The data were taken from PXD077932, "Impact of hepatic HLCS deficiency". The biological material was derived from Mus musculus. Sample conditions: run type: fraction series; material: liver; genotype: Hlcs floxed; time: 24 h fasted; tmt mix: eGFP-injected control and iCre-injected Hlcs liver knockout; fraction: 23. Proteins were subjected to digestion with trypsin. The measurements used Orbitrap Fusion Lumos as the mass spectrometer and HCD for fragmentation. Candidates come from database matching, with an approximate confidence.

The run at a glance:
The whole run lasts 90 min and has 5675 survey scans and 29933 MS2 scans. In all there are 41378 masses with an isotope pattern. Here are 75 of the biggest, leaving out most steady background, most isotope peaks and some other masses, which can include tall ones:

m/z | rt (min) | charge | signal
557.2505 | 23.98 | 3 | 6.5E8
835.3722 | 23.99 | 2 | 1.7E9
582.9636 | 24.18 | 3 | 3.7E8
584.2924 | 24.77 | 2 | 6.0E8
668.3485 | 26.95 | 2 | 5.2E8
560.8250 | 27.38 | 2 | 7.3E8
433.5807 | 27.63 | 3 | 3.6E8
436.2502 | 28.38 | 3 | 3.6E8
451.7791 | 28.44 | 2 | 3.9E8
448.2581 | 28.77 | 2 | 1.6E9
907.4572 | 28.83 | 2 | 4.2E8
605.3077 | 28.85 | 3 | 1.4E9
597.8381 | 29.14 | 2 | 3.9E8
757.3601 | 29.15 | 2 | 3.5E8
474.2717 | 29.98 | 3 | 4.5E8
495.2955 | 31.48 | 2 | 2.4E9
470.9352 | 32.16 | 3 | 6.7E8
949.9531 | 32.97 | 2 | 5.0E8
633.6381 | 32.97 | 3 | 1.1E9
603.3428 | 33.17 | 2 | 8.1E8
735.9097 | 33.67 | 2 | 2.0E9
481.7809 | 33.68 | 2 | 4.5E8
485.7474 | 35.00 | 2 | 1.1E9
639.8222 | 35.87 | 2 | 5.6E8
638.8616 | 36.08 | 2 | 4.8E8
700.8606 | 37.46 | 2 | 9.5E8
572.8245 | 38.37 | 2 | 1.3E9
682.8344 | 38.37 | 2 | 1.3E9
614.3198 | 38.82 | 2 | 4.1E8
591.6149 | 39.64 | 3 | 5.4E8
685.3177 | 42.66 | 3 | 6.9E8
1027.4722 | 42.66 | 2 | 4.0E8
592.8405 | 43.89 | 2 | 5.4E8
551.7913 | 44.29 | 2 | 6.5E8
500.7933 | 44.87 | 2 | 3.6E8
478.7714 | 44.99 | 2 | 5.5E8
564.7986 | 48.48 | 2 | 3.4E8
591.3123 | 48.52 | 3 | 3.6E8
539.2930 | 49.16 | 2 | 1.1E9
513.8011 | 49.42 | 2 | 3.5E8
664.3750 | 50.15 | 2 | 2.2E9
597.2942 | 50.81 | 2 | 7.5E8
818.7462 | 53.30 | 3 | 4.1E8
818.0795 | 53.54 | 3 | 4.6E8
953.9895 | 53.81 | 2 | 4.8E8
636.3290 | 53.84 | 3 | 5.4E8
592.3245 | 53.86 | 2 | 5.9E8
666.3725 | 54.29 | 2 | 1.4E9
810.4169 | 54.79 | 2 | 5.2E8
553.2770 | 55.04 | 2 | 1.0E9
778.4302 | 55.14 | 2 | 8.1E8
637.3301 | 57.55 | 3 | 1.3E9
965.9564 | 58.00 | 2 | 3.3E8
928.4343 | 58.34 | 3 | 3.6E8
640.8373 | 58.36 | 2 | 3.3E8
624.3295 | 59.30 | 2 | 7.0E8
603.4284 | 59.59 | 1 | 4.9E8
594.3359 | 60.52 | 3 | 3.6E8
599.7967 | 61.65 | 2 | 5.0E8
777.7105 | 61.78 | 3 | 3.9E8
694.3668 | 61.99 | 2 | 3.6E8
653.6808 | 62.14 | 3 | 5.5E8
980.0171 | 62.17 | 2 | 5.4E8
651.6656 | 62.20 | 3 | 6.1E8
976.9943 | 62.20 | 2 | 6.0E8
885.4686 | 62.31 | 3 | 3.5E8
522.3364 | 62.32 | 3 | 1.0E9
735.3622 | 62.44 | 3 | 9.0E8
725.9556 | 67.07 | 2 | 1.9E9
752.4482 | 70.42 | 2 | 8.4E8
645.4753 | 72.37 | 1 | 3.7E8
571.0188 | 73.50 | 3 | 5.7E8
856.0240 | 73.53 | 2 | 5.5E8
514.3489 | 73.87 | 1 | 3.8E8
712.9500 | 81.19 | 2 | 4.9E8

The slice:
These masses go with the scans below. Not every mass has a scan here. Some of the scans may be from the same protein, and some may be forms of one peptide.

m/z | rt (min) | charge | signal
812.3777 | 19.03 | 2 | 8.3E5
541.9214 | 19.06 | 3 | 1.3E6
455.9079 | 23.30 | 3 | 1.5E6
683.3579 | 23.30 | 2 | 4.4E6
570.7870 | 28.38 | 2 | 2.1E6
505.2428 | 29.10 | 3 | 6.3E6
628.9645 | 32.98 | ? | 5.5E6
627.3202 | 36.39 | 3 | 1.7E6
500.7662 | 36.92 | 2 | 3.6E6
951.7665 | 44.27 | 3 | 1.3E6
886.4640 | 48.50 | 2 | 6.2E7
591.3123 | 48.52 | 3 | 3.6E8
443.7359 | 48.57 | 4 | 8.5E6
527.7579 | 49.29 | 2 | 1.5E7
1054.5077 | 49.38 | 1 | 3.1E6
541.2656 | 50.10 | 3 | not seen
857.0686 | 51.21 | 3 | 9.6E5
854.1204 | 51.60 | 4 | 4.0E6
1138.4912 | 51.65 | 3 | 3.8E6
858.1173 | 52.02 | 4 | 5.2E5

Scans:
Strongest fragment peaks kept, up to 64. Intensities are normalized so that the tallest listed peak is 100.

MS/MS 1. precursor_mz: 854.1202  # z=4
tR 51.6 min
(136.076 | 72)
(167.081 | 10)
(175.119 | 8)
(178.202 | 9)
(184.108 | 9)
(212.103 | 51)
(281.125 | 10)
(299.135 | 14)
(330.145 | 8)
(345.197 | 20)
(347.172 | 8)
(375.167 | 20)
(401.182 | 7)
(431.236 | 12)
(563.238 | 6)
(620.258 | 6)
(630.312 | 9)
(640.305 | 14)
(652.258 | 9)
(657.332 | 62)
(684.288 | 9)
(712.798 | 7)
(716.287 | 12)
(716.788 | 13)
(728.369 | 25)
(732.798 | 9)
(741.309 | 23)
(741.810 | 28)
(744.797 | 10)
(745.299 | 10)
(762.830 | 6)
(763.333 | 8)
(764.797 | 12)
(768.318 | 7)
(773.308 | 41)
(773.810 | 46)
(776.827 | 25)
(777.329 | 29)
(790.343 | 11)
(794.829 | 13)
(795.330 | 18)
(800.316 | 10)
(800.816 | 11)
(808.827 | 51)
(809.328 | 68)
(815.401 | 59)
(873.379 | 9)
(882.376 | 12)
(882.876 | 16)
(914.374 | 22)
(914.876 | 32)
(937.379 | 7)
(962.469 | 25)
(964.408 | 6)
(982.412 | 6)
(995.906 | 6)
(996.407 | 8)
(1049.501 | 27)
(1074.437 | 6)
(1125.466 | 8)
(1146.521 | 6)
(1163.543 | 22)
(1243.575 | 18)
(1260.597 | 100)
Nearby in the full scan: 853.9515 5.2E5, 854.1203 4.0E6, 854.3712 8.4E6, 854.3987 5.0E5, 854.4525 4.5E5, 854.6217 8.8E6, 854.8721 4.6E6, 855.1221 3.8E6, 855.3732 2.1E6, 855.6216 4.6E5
Best hit: (+229.16)-DGPMC(+57.02)M(+15.99)HDNQGGAPNYYPNSFSAPEQQR
Match confidence: almost certain
Next best: none
Peak annotations:
175.12 → y1
431.24 → y3
657.33 → y5
728.37 → y6
815.40 → y7
962.47 → y8
1049.50 → y9
1163.54 → y10
1260.60 → y11
345.20 → b1
630.31 → b4
790.34 → b5
937.38 → b6
1074.44 → b7
652.26 → b9++
716.29 → b10++
744.80 → b11++
773.31 → b12++
808.83 → b13++
914.37 → b15++
995.91 → b16++
640.31 → y5-NH3
1146.52 → y10-NH3
1243.58 → y11-NH3
873.38 → b6-CH4SO
1125.47 → b8-CH4SO
764.80 → b12-NH3++
800.32 → b13-NH3++
184.11 → internal-PN-CO
212.10 → internal-PN
281.13 → internal-PNS-H2O
299.14 → internal-PNS
375.17 → internal-PNY
136.08 → Y immonium
716.79 → b10++ isotope
745.30 → b11++ isotope
773.81 → b12++ isotope
800.82 → b13-NH3++ isotope
809.33 → b13++ isotope
914.88 → b15++ isotope
996.41 → b16++ isotope

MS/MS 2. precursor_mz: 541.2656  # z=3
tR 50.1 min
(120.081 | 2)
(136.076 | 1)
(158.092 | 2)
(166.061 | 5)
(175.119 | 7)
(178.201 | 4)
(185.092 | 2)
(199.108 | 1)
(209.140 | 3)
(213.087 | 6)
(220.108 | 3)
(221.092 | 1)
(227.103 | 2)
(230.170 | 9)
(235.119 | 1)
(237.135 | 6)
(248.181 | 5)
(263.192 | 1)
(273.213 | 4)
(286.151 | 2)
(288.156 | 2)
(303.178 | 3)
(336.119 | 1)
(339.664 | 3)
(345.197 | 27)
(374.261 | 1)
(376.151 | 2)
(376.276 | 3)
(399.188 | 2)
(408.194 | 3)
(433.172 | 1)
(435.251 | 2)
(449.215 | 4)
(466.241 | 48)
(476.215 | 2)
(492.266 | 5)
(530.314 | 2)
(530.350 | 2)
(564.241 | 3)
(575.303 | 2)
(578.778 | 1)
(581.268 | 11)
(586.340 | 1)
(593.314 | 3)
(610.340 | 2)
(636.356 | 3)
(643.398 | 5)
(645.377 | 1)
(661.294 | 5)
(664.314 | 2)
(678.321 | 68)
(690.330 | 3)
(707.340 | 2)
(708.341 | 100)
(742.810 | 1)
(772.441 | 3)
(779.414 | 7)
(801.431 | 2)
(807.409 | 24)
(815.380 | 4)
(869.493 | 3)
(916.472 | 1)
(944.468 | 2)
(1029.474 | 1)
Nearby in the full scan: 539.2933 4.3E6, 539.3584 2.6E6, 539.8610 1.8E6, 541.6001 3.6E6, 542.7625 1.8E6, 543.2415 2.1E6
Best hit: (+229.16)-N(+0.98)FTDVHPDYGAR
Match confidence: almost certain
Next best: none
Peak annotations:
175.12 → y1
303.18 → y3
466.24 → y4
581.27 → y5
678.32 → y6
339.66 → y6++
815.38 → y7
408.19 → y7++
1029.47 → y9
345.20 → b1
492.27 → b2
593.31 → b3
708.34 → b4
807.41 → b5
944.47 → b6
578.78 → b8++
158.09 → y1-NH3
286.15 → y3-NH3
449.22 → y4-NH3
564.24 → y5-NH3
661.29 → y6-NH3
399.19 → y7-H2O++
575.30 → b3-H2O
690.33 → b4-H2O
779.41 → a5
916.47 → a6
185.09 → internal-PD-CO
209.14 → internal-VH-CO
213.09 → internal-PD
221.09 → internal-YG
235.12 → internal-HP
237.14 → internal-VH
336.12 → internal-DYG
376.15 → internal-PDY
433.17 → internal-PDYG
120.08 → F immonium
136.08 → Y immonium
230.17 → whole tag

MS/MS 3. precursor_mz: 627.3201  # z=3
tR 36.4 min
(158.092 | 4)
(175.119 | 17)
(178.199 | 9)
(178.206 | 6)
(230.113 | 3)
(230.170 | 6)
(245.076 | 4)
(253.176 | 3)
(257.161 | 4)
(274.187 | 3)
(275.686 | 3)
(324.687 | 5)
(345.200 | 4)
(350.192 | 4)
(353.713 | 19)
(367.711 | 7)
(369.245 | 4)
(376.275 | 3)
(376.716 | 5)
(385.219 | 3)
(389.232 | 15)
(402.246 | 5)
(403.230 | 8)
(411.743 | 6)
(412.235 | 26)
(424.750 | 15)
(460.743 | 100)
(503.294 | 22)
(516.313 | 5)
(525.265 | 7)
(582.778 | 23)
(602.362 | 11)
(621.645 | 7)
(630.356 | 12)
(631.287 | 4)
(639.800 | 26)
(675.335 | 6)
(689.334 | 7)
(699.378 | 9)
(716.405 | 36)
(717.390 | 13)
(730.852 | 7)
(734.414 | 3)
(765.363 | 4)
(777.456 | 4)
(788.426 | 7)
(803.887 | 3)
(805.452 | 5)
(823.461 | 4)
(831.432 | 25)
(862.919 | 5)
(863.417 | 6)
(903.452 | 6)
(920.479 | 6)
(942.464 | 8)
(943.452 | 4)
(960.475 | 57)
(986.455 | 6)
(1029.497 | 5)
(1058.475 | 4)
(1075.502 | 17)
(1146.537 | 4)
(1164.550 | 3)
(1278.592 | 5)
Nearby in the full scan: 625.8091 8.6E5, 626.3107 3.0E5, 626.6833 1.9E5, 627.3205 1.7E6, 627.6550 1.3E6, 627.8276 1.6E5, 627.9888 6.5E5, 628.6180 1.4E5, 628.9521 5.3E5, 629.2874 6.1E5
Best hit: (+229.16)-RFNSAN(+0.98)EDNVTQVR
Match confidence: almost certain
Next best: none
Peak annotations:
175.12 → y1
274.19 → y2
402.25 → y3
503.29 → y4
602.36 → y5
716.41 → y6
831.43 → y7
960.48 → y8
1075.50 → y9
1146.54 → y10
734.41 → b4
367.71 → b4++
805.45 → b5
403.23 → b5++
920.48 → b6
460.74 → b6++
525.27 → b7++
1164.55 → b8
582.78 → b8++
1278.59 → b9
639.80 → b9++
689.33 → b10++
803.89 → b12++
158.09 → y1-NH3
257.16 → y2-NH3
385.22 → y3-NH3
699.38 → y6-NH3
350.19 → y6-NH3++
942.46 → y8-H2O
943.45 → y8-NH3
1058.48 → y9-NH3
516.31 → b2-NH3
630.36 → b3-NH3
717.39 → b4-NH3
788.43 → b5-NH3
903.45 → b6-NH3
631.29 → b9-NH3++
730.85 → b11-H2O++
777.46 → a5
621.65 → precursor-NH3+++
230.11 → internal-TQ
245.08 → internal-N(+0.98)E
230.17 → whole tag

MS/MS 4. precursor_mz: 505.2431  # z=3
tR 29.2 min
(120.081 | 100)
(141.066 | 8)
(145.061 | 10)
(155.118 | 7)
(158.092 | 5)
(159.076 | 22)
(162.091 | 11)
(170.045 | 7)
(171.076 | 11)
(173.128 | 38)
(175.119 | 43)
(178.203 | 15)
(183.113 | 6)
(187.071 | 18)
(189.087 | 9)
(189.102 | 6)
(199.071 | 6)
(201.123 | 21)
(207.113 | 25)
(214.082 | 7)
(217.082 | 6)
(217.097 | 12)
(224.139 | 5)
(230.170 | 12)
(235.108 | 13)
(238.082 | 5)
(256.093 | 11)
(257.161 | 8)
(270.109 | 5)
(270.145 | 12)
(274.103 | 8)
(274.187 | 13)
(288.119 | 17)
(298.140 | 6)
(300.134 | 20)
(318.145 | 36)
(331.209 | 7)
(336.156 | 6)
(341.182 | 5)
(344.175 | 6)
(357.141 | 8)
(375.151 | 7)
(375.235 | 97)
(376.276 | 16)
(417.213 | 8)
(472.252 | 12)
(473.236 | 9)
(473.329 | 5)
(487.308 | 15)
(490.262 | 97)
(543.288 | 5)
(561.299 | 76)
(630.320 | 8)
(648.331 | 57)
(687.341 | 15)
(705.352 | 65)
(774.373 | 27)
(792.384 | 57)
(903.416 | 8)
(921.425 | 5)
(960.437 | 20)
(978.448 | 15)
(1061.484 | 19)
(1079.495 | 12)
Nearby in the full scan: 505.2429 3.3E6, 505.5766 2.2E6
Best hit: FSTVTGESGSADTVR
Match confidence: almost certain
Next best: none
Peak annotations:
175.12 → y1
274.19 → y2
375.24 → y3
490.26 → y4
561.30 → y5
648.33 → y6
705.35 → y7
792.38 → y8
921.43 → y9
978.45 → y10
1079.50 → y11
235.11 → b2
336.16 → b3
158.09 → y1-NH3
257.16 → y2-NH3
472.25 → y4-H2O
473.24 → y4-NH3
543.29 → y5-H2O
630.32 → y6-H2O
687.34 → y7-H2O
344.18 → y7-H2O++
774.37 → y8-H2O
903.42 → y9-H2O
960.44 → y10-H2O
1061.48 → y11-H2O
217.10 → b2-H2O
318.15 → b3-H2O
417.21 → b4-H2O
207.11 → a2
141.07 → internal-TG-H2O
145.06 → internal-SG
159.08 → internal-TG
171.08 → internal-ST-H2O
173.13 → internal-TV-CO
183.11 → internal-TV-H2O
187.07 → internal-GE
189.09 → internal-ST
199.07 → internal-ES-H2O
201.12 → internal-TV
217.08 → internal-ES
256.09 → internal-GES-H2O
270.11 → internal-TGE-H2O
274.10 → internal-GES
288.12 → internal-TGE
375.15 → internal-TGES
120.08 → F immonium

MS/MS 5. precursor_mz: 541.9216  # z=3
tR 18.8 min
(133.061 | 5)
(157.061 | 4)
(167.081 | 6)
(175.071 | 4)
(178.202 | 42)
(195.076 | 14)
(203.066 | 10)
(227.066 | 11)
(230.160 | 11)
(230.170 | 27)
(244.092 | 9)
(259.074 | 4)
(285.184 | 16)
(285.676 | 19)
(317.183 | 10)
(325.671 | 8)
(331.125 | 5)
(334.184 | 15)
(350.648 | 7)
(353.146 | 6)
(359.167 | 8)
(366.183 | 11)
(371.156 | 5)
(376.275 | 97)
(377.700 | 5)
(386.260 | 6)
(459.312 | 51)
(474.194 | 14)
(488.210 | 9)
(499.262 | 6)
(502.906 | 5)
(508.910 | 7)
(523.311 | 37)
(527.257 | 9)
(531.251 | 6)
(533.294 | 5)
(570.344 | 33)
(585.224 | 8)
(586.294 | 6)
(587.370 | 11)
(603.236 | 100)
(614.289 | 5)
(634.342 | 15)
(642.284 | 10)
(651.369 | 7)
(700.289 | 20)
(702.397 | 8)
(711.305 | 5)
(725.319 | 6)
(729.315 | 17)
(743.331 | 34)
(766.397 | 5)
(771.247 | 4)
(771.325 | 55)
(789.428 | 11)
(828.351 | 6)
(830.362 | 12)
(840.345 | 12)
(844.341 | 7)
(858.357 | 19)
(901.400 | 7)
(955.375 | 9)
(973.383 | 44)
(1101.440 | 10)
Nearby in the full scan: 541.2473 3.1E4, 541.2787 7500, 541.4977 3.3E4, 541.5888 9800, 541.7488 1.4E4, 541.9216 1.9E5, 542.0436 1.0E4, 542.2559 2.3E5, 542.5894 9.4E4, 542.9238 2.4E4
Best hit: (+42.01)-SDSRDPASDQM(+15.99)K(+229.16)
Match confidence: almost certain
Next best: none
Peak annotations:
376.28 → y1
523.31 → y2
651.37 → y3
766.40 → y4
488.21 → b4
603.24 → b5
700.29 → b6
350.65 → b6++
771.33 → b7
858.36 → b8
973.38 → b9
1101.44 → b10
459.31 → y2-CH4SO
587.37 → y3-CH4SO
634.34 → y3-NH3
702.40 → y4-CH4SO
789.43 → y5-CH4SO
227.07 → b2-H2O
585.22 → b5-H2O
840.35 → b8-H2O
955.38 → b9-H2O
743.33 → a7
830.36 → a8
175.07 → internal-DS-CO
203.07 → internal-DS
244.09 → internal-DQ
331.13 → internal-SDQ
359.17 → internal-DSR
371.16 → internal-DPAS
474.19 → internal-DSRD
230.17 → whole tag

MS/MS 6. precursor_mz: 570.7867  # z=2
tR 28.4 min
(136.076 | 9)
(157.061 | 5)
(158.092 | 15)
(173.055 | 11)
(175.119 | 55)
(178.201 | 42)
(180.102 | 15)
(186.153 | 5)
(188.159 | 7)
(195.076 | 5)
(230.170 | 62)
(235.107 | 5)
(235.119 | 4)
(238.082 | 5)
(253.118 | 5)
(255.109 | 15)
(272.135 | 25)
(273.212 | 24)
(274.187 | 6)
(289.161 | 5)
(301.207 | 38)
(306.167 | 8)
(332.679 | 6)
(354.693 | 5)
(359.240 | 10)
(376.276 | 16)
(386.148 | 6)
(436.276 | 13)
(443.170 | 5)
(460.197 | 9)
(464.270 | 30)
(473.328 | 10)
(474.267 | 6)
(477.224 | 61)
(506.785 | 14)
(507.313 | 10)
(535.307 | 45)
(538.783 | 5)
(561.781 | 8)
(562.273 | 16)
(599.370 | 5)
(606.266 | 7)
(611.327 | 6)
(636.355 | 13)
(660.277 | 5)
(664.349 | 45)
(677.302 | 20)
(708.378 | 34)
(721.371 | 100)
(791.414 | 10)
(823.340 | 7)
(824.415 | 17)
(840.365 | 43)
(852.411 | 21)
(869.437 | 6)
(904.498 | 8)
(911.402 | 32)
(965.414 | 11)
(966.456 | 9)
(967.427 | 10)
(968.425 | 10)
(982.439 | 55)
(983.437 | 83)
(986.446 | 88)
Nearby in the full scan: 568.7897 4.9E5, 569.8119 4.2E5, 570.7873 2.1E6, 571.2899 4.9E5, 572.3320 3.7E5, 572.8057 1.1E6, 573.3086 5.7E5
Best hit: (+229.16)-AYAEGMNR
Match confidence: almost certain
Next best: none
Peak annotations:
175.12 → y1
289.16 → y2
477.22 → y4
606.27 → y5
677.30 → y6
840.37 → y7
301.21 → b1
464.27 → b2
535.31 → b3
664.35 → b4
721.37 → b5
852.41 → b6
966.46 → b7
158.09 → y1-NH3
272.14 → y2-NH3
460.20 → y4-NH3
660.28 → y6-NH3
823.34 → y7-NH3
273.21 → a1
436.28 → a2
507.31 → a3
636.36 → a4
824.42 → a6
561.78 → precursor-H2O++
562.27 → precursor-NH3++
235.11 → internal-YA
136.08 → Y immonium
230.17 → whole tag

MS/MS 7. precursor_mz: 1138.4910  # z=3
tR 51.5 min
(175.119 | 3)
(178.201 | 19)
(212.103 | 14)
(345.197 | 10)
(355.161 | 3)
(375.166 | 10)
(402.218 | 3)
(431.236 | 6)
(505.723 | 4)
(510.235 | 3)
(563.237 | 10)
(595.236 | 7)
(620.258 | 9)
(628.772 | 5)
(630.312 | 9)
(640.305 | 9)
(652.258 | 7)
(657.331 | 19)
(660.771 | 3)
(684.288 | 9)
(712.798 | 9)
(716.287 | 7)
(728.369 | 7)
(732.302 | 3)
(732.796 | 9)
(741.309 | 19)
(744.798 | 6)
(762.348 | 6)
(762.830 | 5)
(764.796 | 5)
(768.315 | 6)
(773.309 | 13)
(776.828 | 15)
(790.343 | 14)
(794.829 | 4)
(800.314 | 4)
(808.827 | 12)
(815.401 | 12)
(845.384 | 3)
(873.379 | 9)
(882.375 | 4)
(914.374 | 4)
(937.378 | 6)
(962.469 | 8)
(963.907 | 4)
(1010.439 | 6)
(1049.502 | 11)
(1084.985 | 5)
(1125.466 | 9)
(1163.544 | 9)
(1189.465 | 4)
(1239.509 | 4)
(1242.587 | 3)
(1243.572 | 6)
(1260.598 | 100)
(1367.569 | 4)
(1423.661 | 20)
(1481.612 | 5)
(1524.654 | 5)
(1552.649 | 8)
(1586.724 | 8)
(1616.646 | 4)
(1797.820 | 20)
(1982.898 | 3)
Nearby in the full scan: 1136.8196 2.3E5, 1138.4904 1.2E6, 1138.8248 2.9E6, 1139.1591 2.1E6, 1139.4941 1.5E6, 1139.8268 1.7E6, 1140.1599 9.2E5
Same neutral mass as scan 1, at another charge and at about the same time. Recurring here: that scan's y3, y5, y6, y7, y8, y9, y10 and y11.
Best hit: (+229.16)-DGPMC(+57.02)M(+15.99)HDNQGGAPNYYPNSFSAPEQQR
Match confidence: almost certain
Next best: none
Peak annotations:
175.12 → y1
431.24 → y3
657.33 → y5
728.37 → y6
815.40 → y7
962.47 → y8
1049.50 → y9
1163.54 → y10
1260.60 → y11
1423.66 → y12
1586.72 → y13
1797.82 → y15
1982.90 → y18
345.20 → b1
402.22 → b2
630.31 → b4
790.34 → b5
937.38 → b6
1189.47 → b8
595.24 → b8++
652.26 → b9++
716.29 → b10++
744.80 → b11++
773.31 → b12++
1616.65 → b13
808.83 → b13++
914.37 → b15++
640.31 → y5-NH3
1242.59 → y11-H2O
1243.57 → y11-NH3
873.38 → b6-CH4SO
1010.44 → b7-CH4SO
1125.47 → b8-CH4SO
1239.51 → b9-CH4SO
1367.57 → b10-CH4SO
1481.61 → b12-CH4SO
764.80 → b12-NH3++
1552.65 → b13-CH4SO
800.31 → b13-NH3++
762.35 → a5
212.10 → internal-PN
355.16 → internal-PEQ
375.17 → internal-PNY

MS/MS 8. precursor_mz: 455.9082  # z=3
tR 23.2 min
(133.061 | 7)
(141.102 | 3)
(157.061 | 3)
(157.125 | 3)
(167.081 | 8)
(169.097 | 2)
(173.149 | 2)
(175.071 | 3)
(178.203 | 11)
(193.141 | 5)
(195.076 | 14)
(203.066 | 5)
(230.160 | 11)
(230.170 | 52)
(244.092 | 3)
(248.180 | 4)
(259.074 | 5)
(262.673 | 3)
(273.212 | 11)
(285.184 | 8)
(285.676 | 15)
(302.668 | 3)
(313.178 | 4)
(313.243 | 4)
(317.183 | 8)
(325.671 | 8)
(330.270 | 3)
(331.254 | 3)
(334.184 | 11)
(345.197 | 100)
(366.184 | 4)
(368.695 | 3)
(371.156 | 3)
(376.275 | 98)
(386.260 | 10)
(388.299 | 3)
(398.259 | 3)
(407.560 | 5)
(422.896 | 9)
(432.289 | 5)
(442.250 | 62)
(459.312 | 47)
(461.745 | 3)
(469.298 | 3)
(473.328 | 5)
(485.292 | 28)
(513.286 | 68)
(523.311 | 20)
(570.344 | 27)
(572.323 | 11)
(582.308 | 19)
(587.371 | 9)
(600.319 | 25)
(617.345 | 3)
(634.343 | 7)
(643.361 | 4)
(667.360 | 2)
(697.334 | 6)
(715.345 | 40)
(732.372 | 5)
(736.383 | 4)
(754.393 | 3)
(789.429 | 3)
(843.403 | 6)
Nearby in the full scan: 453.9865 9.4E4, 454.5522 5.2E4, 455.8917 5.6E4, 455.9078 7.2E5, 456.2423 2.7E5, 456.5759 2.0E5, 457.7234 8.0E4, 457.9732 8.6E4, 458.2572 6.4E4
Against scan 5, this peptide measures about 258.04 Da lighter. Shared peaks include that scan's y1 and y2. Shifted by that mass: that scan's b5 to 345.20 (b1 here), b6 to 442.25 (b2 here), b7 to 513.29 (b3 here), b8 to 600.32 (b4 here), b9 to 715.35 (b5 here).
Best hit: (+229.16)-DPASDQM(+15.99)K(+229.16)
Match confidence: almost certain
Next best: none
Peak annotations:
376.28 → y1
523.31 → y2
345.20 → b1
442.25 → b2
513.29 → b3
600.32 → b4
715.35 → b5
843.40 → b6
459.31 → y2-CH4SO
587.37 → y3-CH4SO
634.34 → y3-NH3
789.43 → y5-CH4SO
582.31 → b4-H2O
697.33 → b5-H2O
485.29 → a3
572.32 → a4
141.10 → internal-PA-CO
169.10 → internal-PA
175.07 → internal-SD-CO
203.07 → internal-SD
244.09 → internal-DQ
371.16 → internal-PASD
230.17 → whole tag

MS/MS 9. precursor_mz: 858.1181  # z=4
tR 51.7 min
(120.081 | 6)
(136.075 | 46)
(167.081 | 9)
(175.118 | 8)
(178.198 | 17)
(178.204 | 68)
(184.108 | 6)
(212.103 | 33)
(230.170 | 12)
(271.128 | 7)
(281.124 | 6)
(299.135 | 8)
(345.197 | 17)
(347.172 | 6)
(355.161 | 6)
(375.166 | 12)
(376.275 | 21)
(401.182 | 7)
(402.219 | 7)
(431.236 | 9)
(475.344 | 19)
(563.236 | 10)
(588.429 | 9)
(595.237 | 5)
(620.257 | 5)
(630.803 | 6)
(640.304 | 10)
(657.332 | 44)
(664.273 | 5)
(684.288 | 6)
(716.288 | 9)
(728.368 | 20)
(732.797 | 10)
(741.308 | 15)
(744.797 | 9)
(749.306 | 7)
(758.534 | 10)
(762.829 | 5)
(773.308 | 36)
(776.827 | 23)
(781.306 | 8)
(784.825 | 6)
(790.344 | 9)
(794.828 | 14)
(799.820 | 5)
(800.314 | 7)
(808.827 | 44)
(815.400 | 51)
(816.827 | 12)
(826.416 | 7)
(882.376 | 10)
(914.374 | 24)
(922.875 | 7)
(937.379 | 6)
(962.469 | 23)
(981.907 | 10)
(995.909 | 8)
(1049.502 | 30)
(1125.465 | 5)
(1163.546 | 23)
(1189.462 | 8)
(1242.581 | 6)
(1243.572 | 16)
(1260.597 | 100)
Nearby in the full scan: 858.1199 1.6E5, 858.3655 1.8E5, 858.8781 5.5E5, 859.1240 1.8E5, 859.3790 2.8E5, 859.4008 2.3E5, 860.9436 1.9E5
Compared with scan 1, this peptide measures about 15.99 Da heavier. The peaks in common include scan 1's y3, y5, y6, y7, y8, y9, y10 and y11.
Best hit: (+229.16)-DGPMC(+57.02)M(+15.99)HDNQGGAP(+15.99)NYYPNSFSAPEQQR
Match confidence: highly likely
Next best: (+229.16)-DGPM(+15.99)C(+57.02)MHDNQGGAP(+15.99)NYYPNSFSAPEQQR - less likely
Too few site-determining ions to place the modification firmly.
Peak annotations for the first candidate:
175.12 → y1
431.24 → y3
657.33 → y5
728.37 → y6
815.40 → y7
962.47 → y8
1049.50 → y9
1163.55 → y10
1260.60 → y11
630.80 → y11++
345.20 → b1
402.22 → b2
790.34 → b5
937.38 → b6
1189.46 → b8
595.24 → b8++
716.29 → b10++
744.80 → b11++
773.31 → b12++
808.83 → b13++
640.30 → y5-NH3
1242.58 → y11-H2O
1243.57 → y11-NH3
1125.47 → b8-CH4SO
799.82 → b13-H2O++
800.31 → b13-NH3++
184.11 → internal-PN-CO
212.10 → internal-PN
299.14 → internal-AP(+15.99)N
355.16 → internal-PEQ
375.17 → internal-YPN
120.08 → F immonium
136.08 → Y immonium
230.17 → whole tag

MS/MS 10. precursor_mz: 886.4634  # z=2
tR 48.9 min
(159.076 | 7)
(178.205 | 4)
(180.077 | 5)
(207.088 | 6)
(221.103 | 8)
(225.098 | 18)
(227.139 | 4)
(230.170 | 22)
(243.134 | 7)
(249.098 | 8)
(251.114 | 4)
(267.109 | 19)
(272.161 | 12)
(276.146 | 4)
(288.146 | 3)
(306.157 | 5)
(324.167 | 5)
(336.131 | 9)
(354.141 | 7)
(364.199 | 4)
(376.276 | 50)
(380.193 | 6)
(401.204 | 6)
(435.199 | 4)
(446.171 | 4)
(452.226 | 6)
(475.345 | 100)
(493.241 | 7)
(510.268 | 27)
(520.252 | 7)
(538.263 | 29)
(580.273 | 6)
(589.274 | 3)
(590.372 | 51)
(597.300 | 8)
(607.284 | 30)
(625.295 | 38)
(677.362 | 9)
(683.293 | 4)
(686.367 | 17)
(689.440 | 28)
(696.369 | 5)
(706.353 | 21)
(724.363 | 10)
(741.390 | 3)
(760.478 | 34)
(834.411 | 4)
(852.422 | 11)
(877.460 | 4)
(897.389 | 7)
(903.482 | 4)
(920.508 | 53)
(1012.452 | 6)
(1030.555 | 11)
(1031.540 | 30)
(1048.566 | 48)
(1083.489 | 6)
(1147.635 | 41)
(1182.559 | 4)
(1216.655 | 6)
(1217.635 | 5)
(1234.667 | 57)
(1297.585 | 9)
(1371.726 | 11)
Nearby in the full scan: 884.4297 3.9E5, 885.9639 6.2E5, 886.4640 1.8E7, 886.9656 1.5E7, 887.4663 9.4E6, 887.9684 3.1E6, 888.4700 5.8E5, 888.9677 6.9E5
Best hit: SALEHSVQC(+57.02)AVDVK(+229.16)
Match confidence: almost certain
Next best: none
Peak annotations:
376.28 → y1
475.35 → y2
590.37 → y3
689.44 → y4
760.48 → y5
920.51 → y6
1048.57 → y7
1147.64 → y8
1234.67 → y9
1371.73 → y10
686.37 → y10++
159.08 → b2
272.16 → b3
401.20 → b4
538.26 → b5
625.30 → b6
724.36 → b7
852.42 → b8
1012.45 → b9
1083.49 → b10
1182.56 → b11
1297.59 → b12
903.48 → y6-NH3
1030.56 → y7-H2O
1031.54 → y7-NH3
1216.66 → y9-H2O
1217.64 → y9-NH3
677.36 → y10-H2O++
520.25 → b5-H2O
607.28 → b6-H2O
706.35 → b7-H2O
834.41 → b8-H2O
510.27 → a5
597.30 → a6
696.37 → a7
877.46 → precursor-H2O++
207.09 → internal-HS-H2O
225.10 → internal-HS
243.13 → internal-LE
249.10 → internal-EH-H2O
267.11 → internal-EH
306.16 → internal-HSV-H2O
324.17 → internal-HSV
336.13 → internal-EHS-H2O
354.14 → internal-EHS
380.19 → internal-LEH
446.17 → internal-C(+57.02)AVD
452.23 → internal-HSVQ
230.17 → whole tag

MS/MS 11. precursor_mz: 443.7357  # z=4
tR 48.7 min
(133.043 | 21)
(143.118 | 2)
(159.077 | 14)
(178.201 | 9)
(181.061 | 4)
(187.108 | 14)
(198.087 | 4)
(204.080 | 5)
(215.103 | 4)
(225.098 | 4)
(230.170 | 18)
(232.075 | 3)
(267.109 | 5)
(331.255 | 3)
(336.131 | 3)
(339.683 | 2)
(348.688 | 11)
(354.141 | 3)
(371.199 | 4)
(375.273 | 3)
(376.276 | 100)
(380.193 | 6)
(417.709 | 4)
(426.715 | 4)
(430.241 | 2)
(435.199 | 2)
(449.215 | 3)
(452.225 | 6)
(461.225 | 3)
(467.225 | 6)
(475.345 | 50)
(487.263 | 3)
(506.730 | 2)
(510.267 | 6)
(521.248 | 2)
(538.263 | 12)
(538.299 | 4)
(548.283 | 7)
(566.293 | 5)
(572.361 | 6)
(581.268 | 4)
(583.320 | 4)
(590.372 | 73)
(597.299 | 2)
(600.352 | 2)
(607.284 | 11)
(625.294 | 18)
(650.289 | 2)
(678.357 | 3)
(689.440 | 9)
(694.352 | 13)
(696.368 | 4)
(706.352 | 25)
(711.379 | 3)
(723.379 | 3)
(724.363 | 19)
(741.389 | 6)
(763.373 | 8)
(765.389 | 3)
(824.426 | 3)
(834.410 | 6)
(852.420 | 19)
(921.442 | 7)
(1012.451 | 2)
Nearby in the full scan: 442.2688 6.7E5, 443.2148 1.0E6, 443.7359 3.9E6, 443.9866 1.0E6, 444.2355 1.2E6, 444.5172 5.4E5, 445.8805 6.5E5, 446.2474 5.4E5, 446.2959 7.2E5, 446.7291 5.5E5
The same neutral mass as scan 10, at another charge and at about the same time. Shared peaks include that scan's b6, b7, b8, b9, y1, y2, y3 and y4.
Best hit: SALEHSVQC(+57.02)AVDVK(+229.16)
Match confidence: almost certain
Next best: none
Peak annotations:
376.28 → y1
475.35 → y2
590.37 → y3
689.44 → y4
159.08 → b2
538.26 → b5
625.29 → b6
724.36 → b7
852.42 → b8
426.72 → b8++
1012.45 → b9
506.73 → b9++
572.36 → y3-H2O
607.28 → b6-H2O
706.35 → b7-H2O
834.41 → b8-H2O
417.71 → b8-H2O++
510.27 → a5
597.30 → a6
696.37 → a7
824.43 → a8
187.11 → internal-SV
204.08 → internal-C(+57.02)A-CO
215.10 → internal-VD
225.10 → internal-HS
232.08 → internal-C(+57.02)A
267.11 → internal-EH
336.13 → internal-EHS-H2O
354.14 → internal-EHS
380.19 → internal-LEH
452.23 → internal-HSVQ
467.23 → internal-LEHS
133.04 → C(cam) immonium
230.17 → whole tag

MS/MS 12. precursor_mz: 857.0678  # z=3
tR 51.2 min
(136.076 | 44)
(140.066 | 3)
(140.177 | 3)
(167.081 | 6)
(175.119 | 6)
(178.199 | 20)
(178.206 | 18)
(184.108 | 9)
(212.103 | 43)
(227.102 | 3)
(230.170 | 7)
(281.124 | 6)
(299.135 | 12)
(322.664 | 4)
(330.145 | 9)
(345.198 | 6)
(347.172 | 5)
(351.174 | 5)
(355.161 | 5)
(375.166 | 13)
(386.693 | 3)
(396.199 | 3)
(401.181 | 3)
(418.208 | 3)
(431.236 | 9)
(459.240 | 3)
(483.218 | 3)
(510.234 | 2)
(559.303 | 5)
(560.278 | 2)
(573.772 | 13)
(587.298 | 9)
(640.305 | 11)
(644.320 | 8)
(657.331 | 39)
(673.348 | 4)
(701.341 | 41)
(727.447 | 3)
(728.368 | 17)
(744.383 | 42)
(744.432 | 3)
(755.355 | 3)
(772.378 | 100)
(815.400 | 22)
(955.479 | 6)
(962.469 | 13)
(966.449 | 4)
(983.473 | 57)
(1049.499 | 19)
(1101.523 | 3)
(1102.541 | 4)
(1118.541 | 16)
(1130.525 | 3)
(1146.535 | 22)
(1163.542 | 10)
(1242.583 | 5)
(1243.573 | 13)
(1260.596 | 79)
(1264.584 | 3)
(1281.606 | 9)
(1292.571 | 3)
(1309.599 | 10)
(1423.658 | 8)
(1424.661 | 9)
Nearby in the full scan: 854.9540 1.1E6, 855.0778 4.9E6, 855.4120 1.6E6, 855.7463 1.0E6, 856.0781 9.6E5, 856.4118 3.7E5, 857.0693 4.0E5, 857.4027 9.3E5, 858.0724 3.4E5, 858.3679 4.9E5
Compared with scan 7, this peptide measures about 844.27 Da lighter. Shared peaks include that scan's y5, y6, y7, y8, y9, y10, y11 and y12. Moved by the same mass: scan 7's b13 to 772.38 (b6 here).
Best hit: (+229.16)-DNQGGAPNYYPNSFSAPEQQR
Match confidence: almost certain
Next best: none
Peak annotations:
175.12 → y1
431.24 → y3
560.28 → y4
657.33 → y5
728.37 → y6
815.40 → y7
962.47 → y8
1049.50 → y9
1163.54 → y10
1260.60 → y11
1423.66 → y12
345.20 → b1
459.24 → b2
587.30 → b3
644.32 → b4
701.34 → b5
772.38 → b6
983.47 → b8
1146.54 → b9
1309.60 → b10
640.31 → y5-NH3
1242.58 → y11-H2O
1243.57 → y11-NH3
755.36 → b6-NH3
966.45 → b8-NH3
1292.57 → b10-NH3
559.30 → a3
673.35 → a5
744.38 → a6
955.48 → a8
1118.54 → a9
1281.61 → a10
184.11 → internal-PN-CO
212.10 → internal-PN
227.10 → internal-PE
281.12 → internal-PNS-H2O
299.14 → internal-PNS
355.16 → internal-PEQ
375.17 → internal-PNY
483.22 → internal-PEQQ
136.08 → Y immonium
230.17 → whole tag
1424.66 → y12 isotope

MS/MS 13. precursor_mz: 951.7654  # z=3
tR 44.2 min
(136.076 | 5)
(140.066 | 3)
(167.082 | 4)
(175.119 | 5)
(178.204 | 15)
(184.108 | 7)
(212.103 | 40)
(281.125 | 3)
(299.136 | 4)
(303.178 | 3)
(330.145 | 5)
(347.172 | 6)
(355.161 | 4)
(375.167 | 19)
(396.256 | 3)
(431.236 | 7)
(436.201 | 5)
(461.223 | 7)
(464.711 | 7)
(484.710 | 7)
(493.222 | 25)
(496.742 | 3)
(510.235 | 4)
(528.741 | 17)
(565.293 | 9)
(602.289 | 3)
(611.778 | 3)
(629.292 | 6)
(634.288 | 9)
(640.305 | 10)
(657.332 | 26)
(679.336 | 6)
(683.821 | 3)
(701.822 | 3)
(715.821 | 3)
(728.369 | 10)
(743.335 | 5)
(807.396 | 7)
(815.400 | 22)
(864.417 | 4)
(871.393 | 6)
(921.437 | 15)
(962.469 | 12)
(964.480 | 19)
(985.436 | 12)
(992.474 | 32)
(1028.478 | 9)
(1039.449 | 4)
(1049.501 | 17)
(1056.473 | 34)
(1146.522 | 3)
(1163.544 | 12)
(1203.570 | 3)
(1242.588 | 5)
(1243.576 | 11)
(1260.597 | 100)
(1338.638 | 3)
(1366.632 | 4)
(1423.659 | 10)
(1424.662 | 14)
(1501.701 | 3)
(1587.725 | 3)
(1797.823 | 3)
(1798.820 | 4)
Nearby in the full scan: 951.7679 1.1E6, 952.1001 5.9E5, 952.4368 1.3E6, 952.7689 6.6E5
Against scan 7, the neutral mass is about 560.18 Da lighter. Recurring here: scan 7's y6, y7, y8, y9, y10, y11, y12 and y15. Shifted by that mass, divided by the ion's charge: that scan's b8 to 629.29 (b3 here), b10++ to 436.20 (b5++ here), b11++ to 464.71 (b6++ here), b12++ to 493.22 (b7++ here), b13 to 1056.47 (b8 here).
Best hit: (+229.16)-M(+15.99)HDNQGGAPNYYPNSFSAPEQQR
Match confidence: highly likely
Next best: none
Peak annotations:
175.12 → y1
303.18 → y2
431.24 → y3
657.33 → y5
728.37 → y6
815.40 → y7
962.47 → y8
1049.50 → y9
1163.54 → y10
1260.60 → y11
1423.66 → y12
1797.82 → y15
629.29 → b3
743.34 → b4
871.39 → b5
436.20 → b5++
464.71 → b6++
985.44 → b7
493.22 → b7++
1056.47 → b8
528.74 → b8++
634.29 → b10++
715.82 → b11++
640.31 → y5-NH3
1146.52 → y10-NH3
1242.59 → y11-H2O
1243.58 → y11-NH3
565.29 → b3-CH4SO
679.34 → b4-CH4SO
807.40 → b5-CH4SO
864.42 → b6-CH4SO
921.44 → b7-CH4SO
484.71 → b7-NH3++
992.47 → b8-CH4SO
1039.45 → b8-NH3
1203.57 → b10-CH4SO
1366.63 → b11-CH4SO
1028.48 → a8
184.11 → internal-PN-CO
212.10 → internal-PN
281.13 → internal-PNS-H2O
299.14 → internal-PNS
355.16 → internal-PEQ
375.17 → internal-PNY
136.08 → Y immonium
1424.66 → y12 isotope
1798.82 → y15 isotope

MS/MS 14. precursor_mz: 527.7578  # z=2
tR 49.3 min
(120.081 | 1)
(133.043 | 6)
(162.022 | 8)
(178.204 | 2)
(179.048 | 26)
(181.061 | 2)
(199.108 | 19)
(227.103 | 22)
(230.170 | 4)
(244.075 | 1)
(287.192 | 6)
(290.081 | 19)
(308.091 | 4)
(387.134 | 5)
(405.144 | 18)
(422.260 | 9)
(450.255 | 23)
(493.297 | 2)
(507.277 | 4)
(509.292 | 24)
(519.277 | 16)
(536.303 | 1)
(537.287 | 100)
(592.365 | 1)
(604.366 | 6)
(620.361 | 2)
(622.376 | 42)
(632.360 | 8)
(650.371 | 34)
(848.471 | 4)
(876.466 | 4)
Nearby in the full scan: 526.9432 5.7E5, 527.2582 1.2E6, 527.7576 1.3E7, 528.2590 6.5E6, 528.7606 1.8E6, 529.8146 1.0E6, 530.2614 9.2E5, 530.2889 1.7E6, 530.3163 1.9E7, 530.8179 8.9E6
Best hit: (+229.16)-GYSIPEC(+57.02)
Match confidence: almost certain
Next best: none
Peak annotations:
179.05 → y1
308.09 → y2
405.14 → y3
287.19 → b1
450.26 → b2
537.29 → b3
650.37 → b4
876.47 → b6
290.08 → y2-H2O
387.13 → y3-H2O
519.28 → b3-H2O
632.36 → b4-H2O
422.26 → a2
509.29 → a3
622.38 → a4
848.47 → a6
199.11 → internal-PE-CO
227.10 → internal-PE
133.04 → C(cam) immonium
230.17 → whole tag

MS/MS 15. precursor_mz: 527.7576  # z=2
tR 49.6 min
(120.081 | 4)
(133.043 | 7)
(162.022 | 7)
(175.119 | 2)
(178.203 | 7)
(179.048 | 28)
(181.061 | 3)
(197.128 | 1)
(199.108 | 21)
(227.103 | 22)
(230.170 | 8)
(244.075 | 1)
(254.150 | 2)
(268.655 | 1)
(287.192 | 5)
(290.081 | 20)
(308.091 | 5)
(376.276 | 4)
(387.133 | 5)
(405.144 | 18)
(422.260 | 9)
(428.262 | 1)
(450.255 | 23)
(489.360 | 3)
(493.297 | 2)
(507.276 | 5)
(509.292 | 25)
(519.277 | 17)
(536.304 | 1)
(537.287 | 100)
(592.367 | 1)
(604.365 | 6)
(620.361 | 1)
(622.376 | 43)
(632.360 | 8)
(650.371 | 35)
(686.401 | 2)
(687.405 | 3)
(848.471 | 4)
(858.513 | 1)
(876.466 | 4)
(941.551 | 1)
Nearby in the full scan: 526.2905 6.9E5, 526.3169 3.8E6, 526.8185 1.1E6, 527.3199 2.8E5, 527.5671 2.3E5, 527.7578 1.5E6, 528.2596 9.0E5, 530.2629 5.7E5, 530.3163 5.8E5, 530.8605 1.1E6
Same precursor as scan 14 and at about the same time. Shared peaks include scan 14's b1, b2, b3, b4, b6, y1, y2 and y3.
Best hit: (+229.16)-GYSIPEC(+57.02)
Match confidence: almost certain
Next best: none
Peak annotations:
179.05 → y1
308.09 → y2
405.14 → y3
287.19 → b1
450.26 → b2
537.29 → b3
650.37 → b4
876.47 → b6
290.08 → y2-H2O
387.13 → y3-H2O
519.28 → b3-H2O
632.36 → b4-H2O
422.26 → a2
509.29 → a3
622.38 → a4
848.47 → a6
199.11 → internal-PE-CO
227.10 → internal-PE
133.04 → C(cam) immonium
230.17 → whole tag

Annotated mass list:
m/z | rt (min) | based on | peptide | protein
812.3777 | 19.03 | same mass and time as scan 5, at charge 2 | (+42.01)-SDSRDPASDQM(+15.99)K(+229.16) | Cat
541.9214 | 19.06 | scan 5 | (+42.01)-SDSRDPASDQM(+15.99)K(+229.16) | Cat
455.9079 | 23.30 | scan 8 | (+229.16)-DPASDQM(+15.99)K(+229.16) | Cat
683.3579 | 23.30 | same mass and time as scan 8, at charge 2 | (+229.16)-DPASDQM(+15.99)K(+229.16) | Cat
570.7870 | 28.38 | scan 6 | (+229.16)-AYAEGMNR | Cs
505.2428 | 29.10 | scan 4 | FSTVTGESGSADTVR | Cat
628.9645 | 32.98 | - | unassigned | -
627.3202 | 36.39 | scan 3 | (+229.16)-RFNSAN(+0.98)EDNVTQVR | Cat
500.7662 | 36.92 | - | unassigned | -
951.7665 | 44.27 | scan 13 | (+229.16)-M(+15.99)HDNQGGAPNYYPNSFSAPEQQR | Cat
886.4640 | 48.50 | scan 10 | SALEHSVQC(+57.02)AVDVK(+229.16) | Cat
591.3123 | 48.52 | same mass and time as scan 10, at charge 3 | SALEHSVQC(+57.02)AVDVK(+229.16) | Cat
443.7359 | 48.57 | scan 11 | SALEHSVQC(+57.02)AVDVK(+229.16) | Cat
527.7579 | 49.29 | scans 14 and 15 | (+229.16)-GYSIPEC(+57.02) | Cs
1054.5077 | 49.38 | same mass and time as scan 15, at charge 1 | (+229.16)-GYSIPEC(+57.02) | Cs
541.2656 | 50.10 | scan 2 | (+229.16)-N(+0.98)FTDVHPDYGAR | Cat
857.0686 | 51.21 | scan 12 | (+229.16)-DNQGGAPNYYPNSFSAPEQQR | Cat
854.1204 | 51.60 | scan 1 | (+229.16)-DGPMC(+57.02)M(+15.99)HDNQGGAPNYYPNSFSAPEQQR | Cat
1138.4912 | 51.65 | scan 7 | (+229.16)-DGPMC(+57.02)M(+15.99)HDNQGGAPNYYPNSFSAPEQQR | Cat
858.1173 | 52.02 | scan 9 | (+229.16)-DGPMC(+57.02)M(+15.99)HDNQGGAP(+15.99)NYYPNSFSAPEQQR (site uncertain) | Cat

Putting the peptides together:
- Scans 1, 2, 3, 4, 5, 7, 8, 9, 10, 11, 12 and 13: 9 peptides of Catalase (Cat, P24270). These scans cover residues 2-13, 113-127, 389-444 and 481-492 of its 527 residues.
- Scans 6, 14 and 15: 2 peptides of Citrate synthase, mitochondrial (Cs, Q9CZU6). These scans cover residues 95-101 and 184-191 of its 464 residues.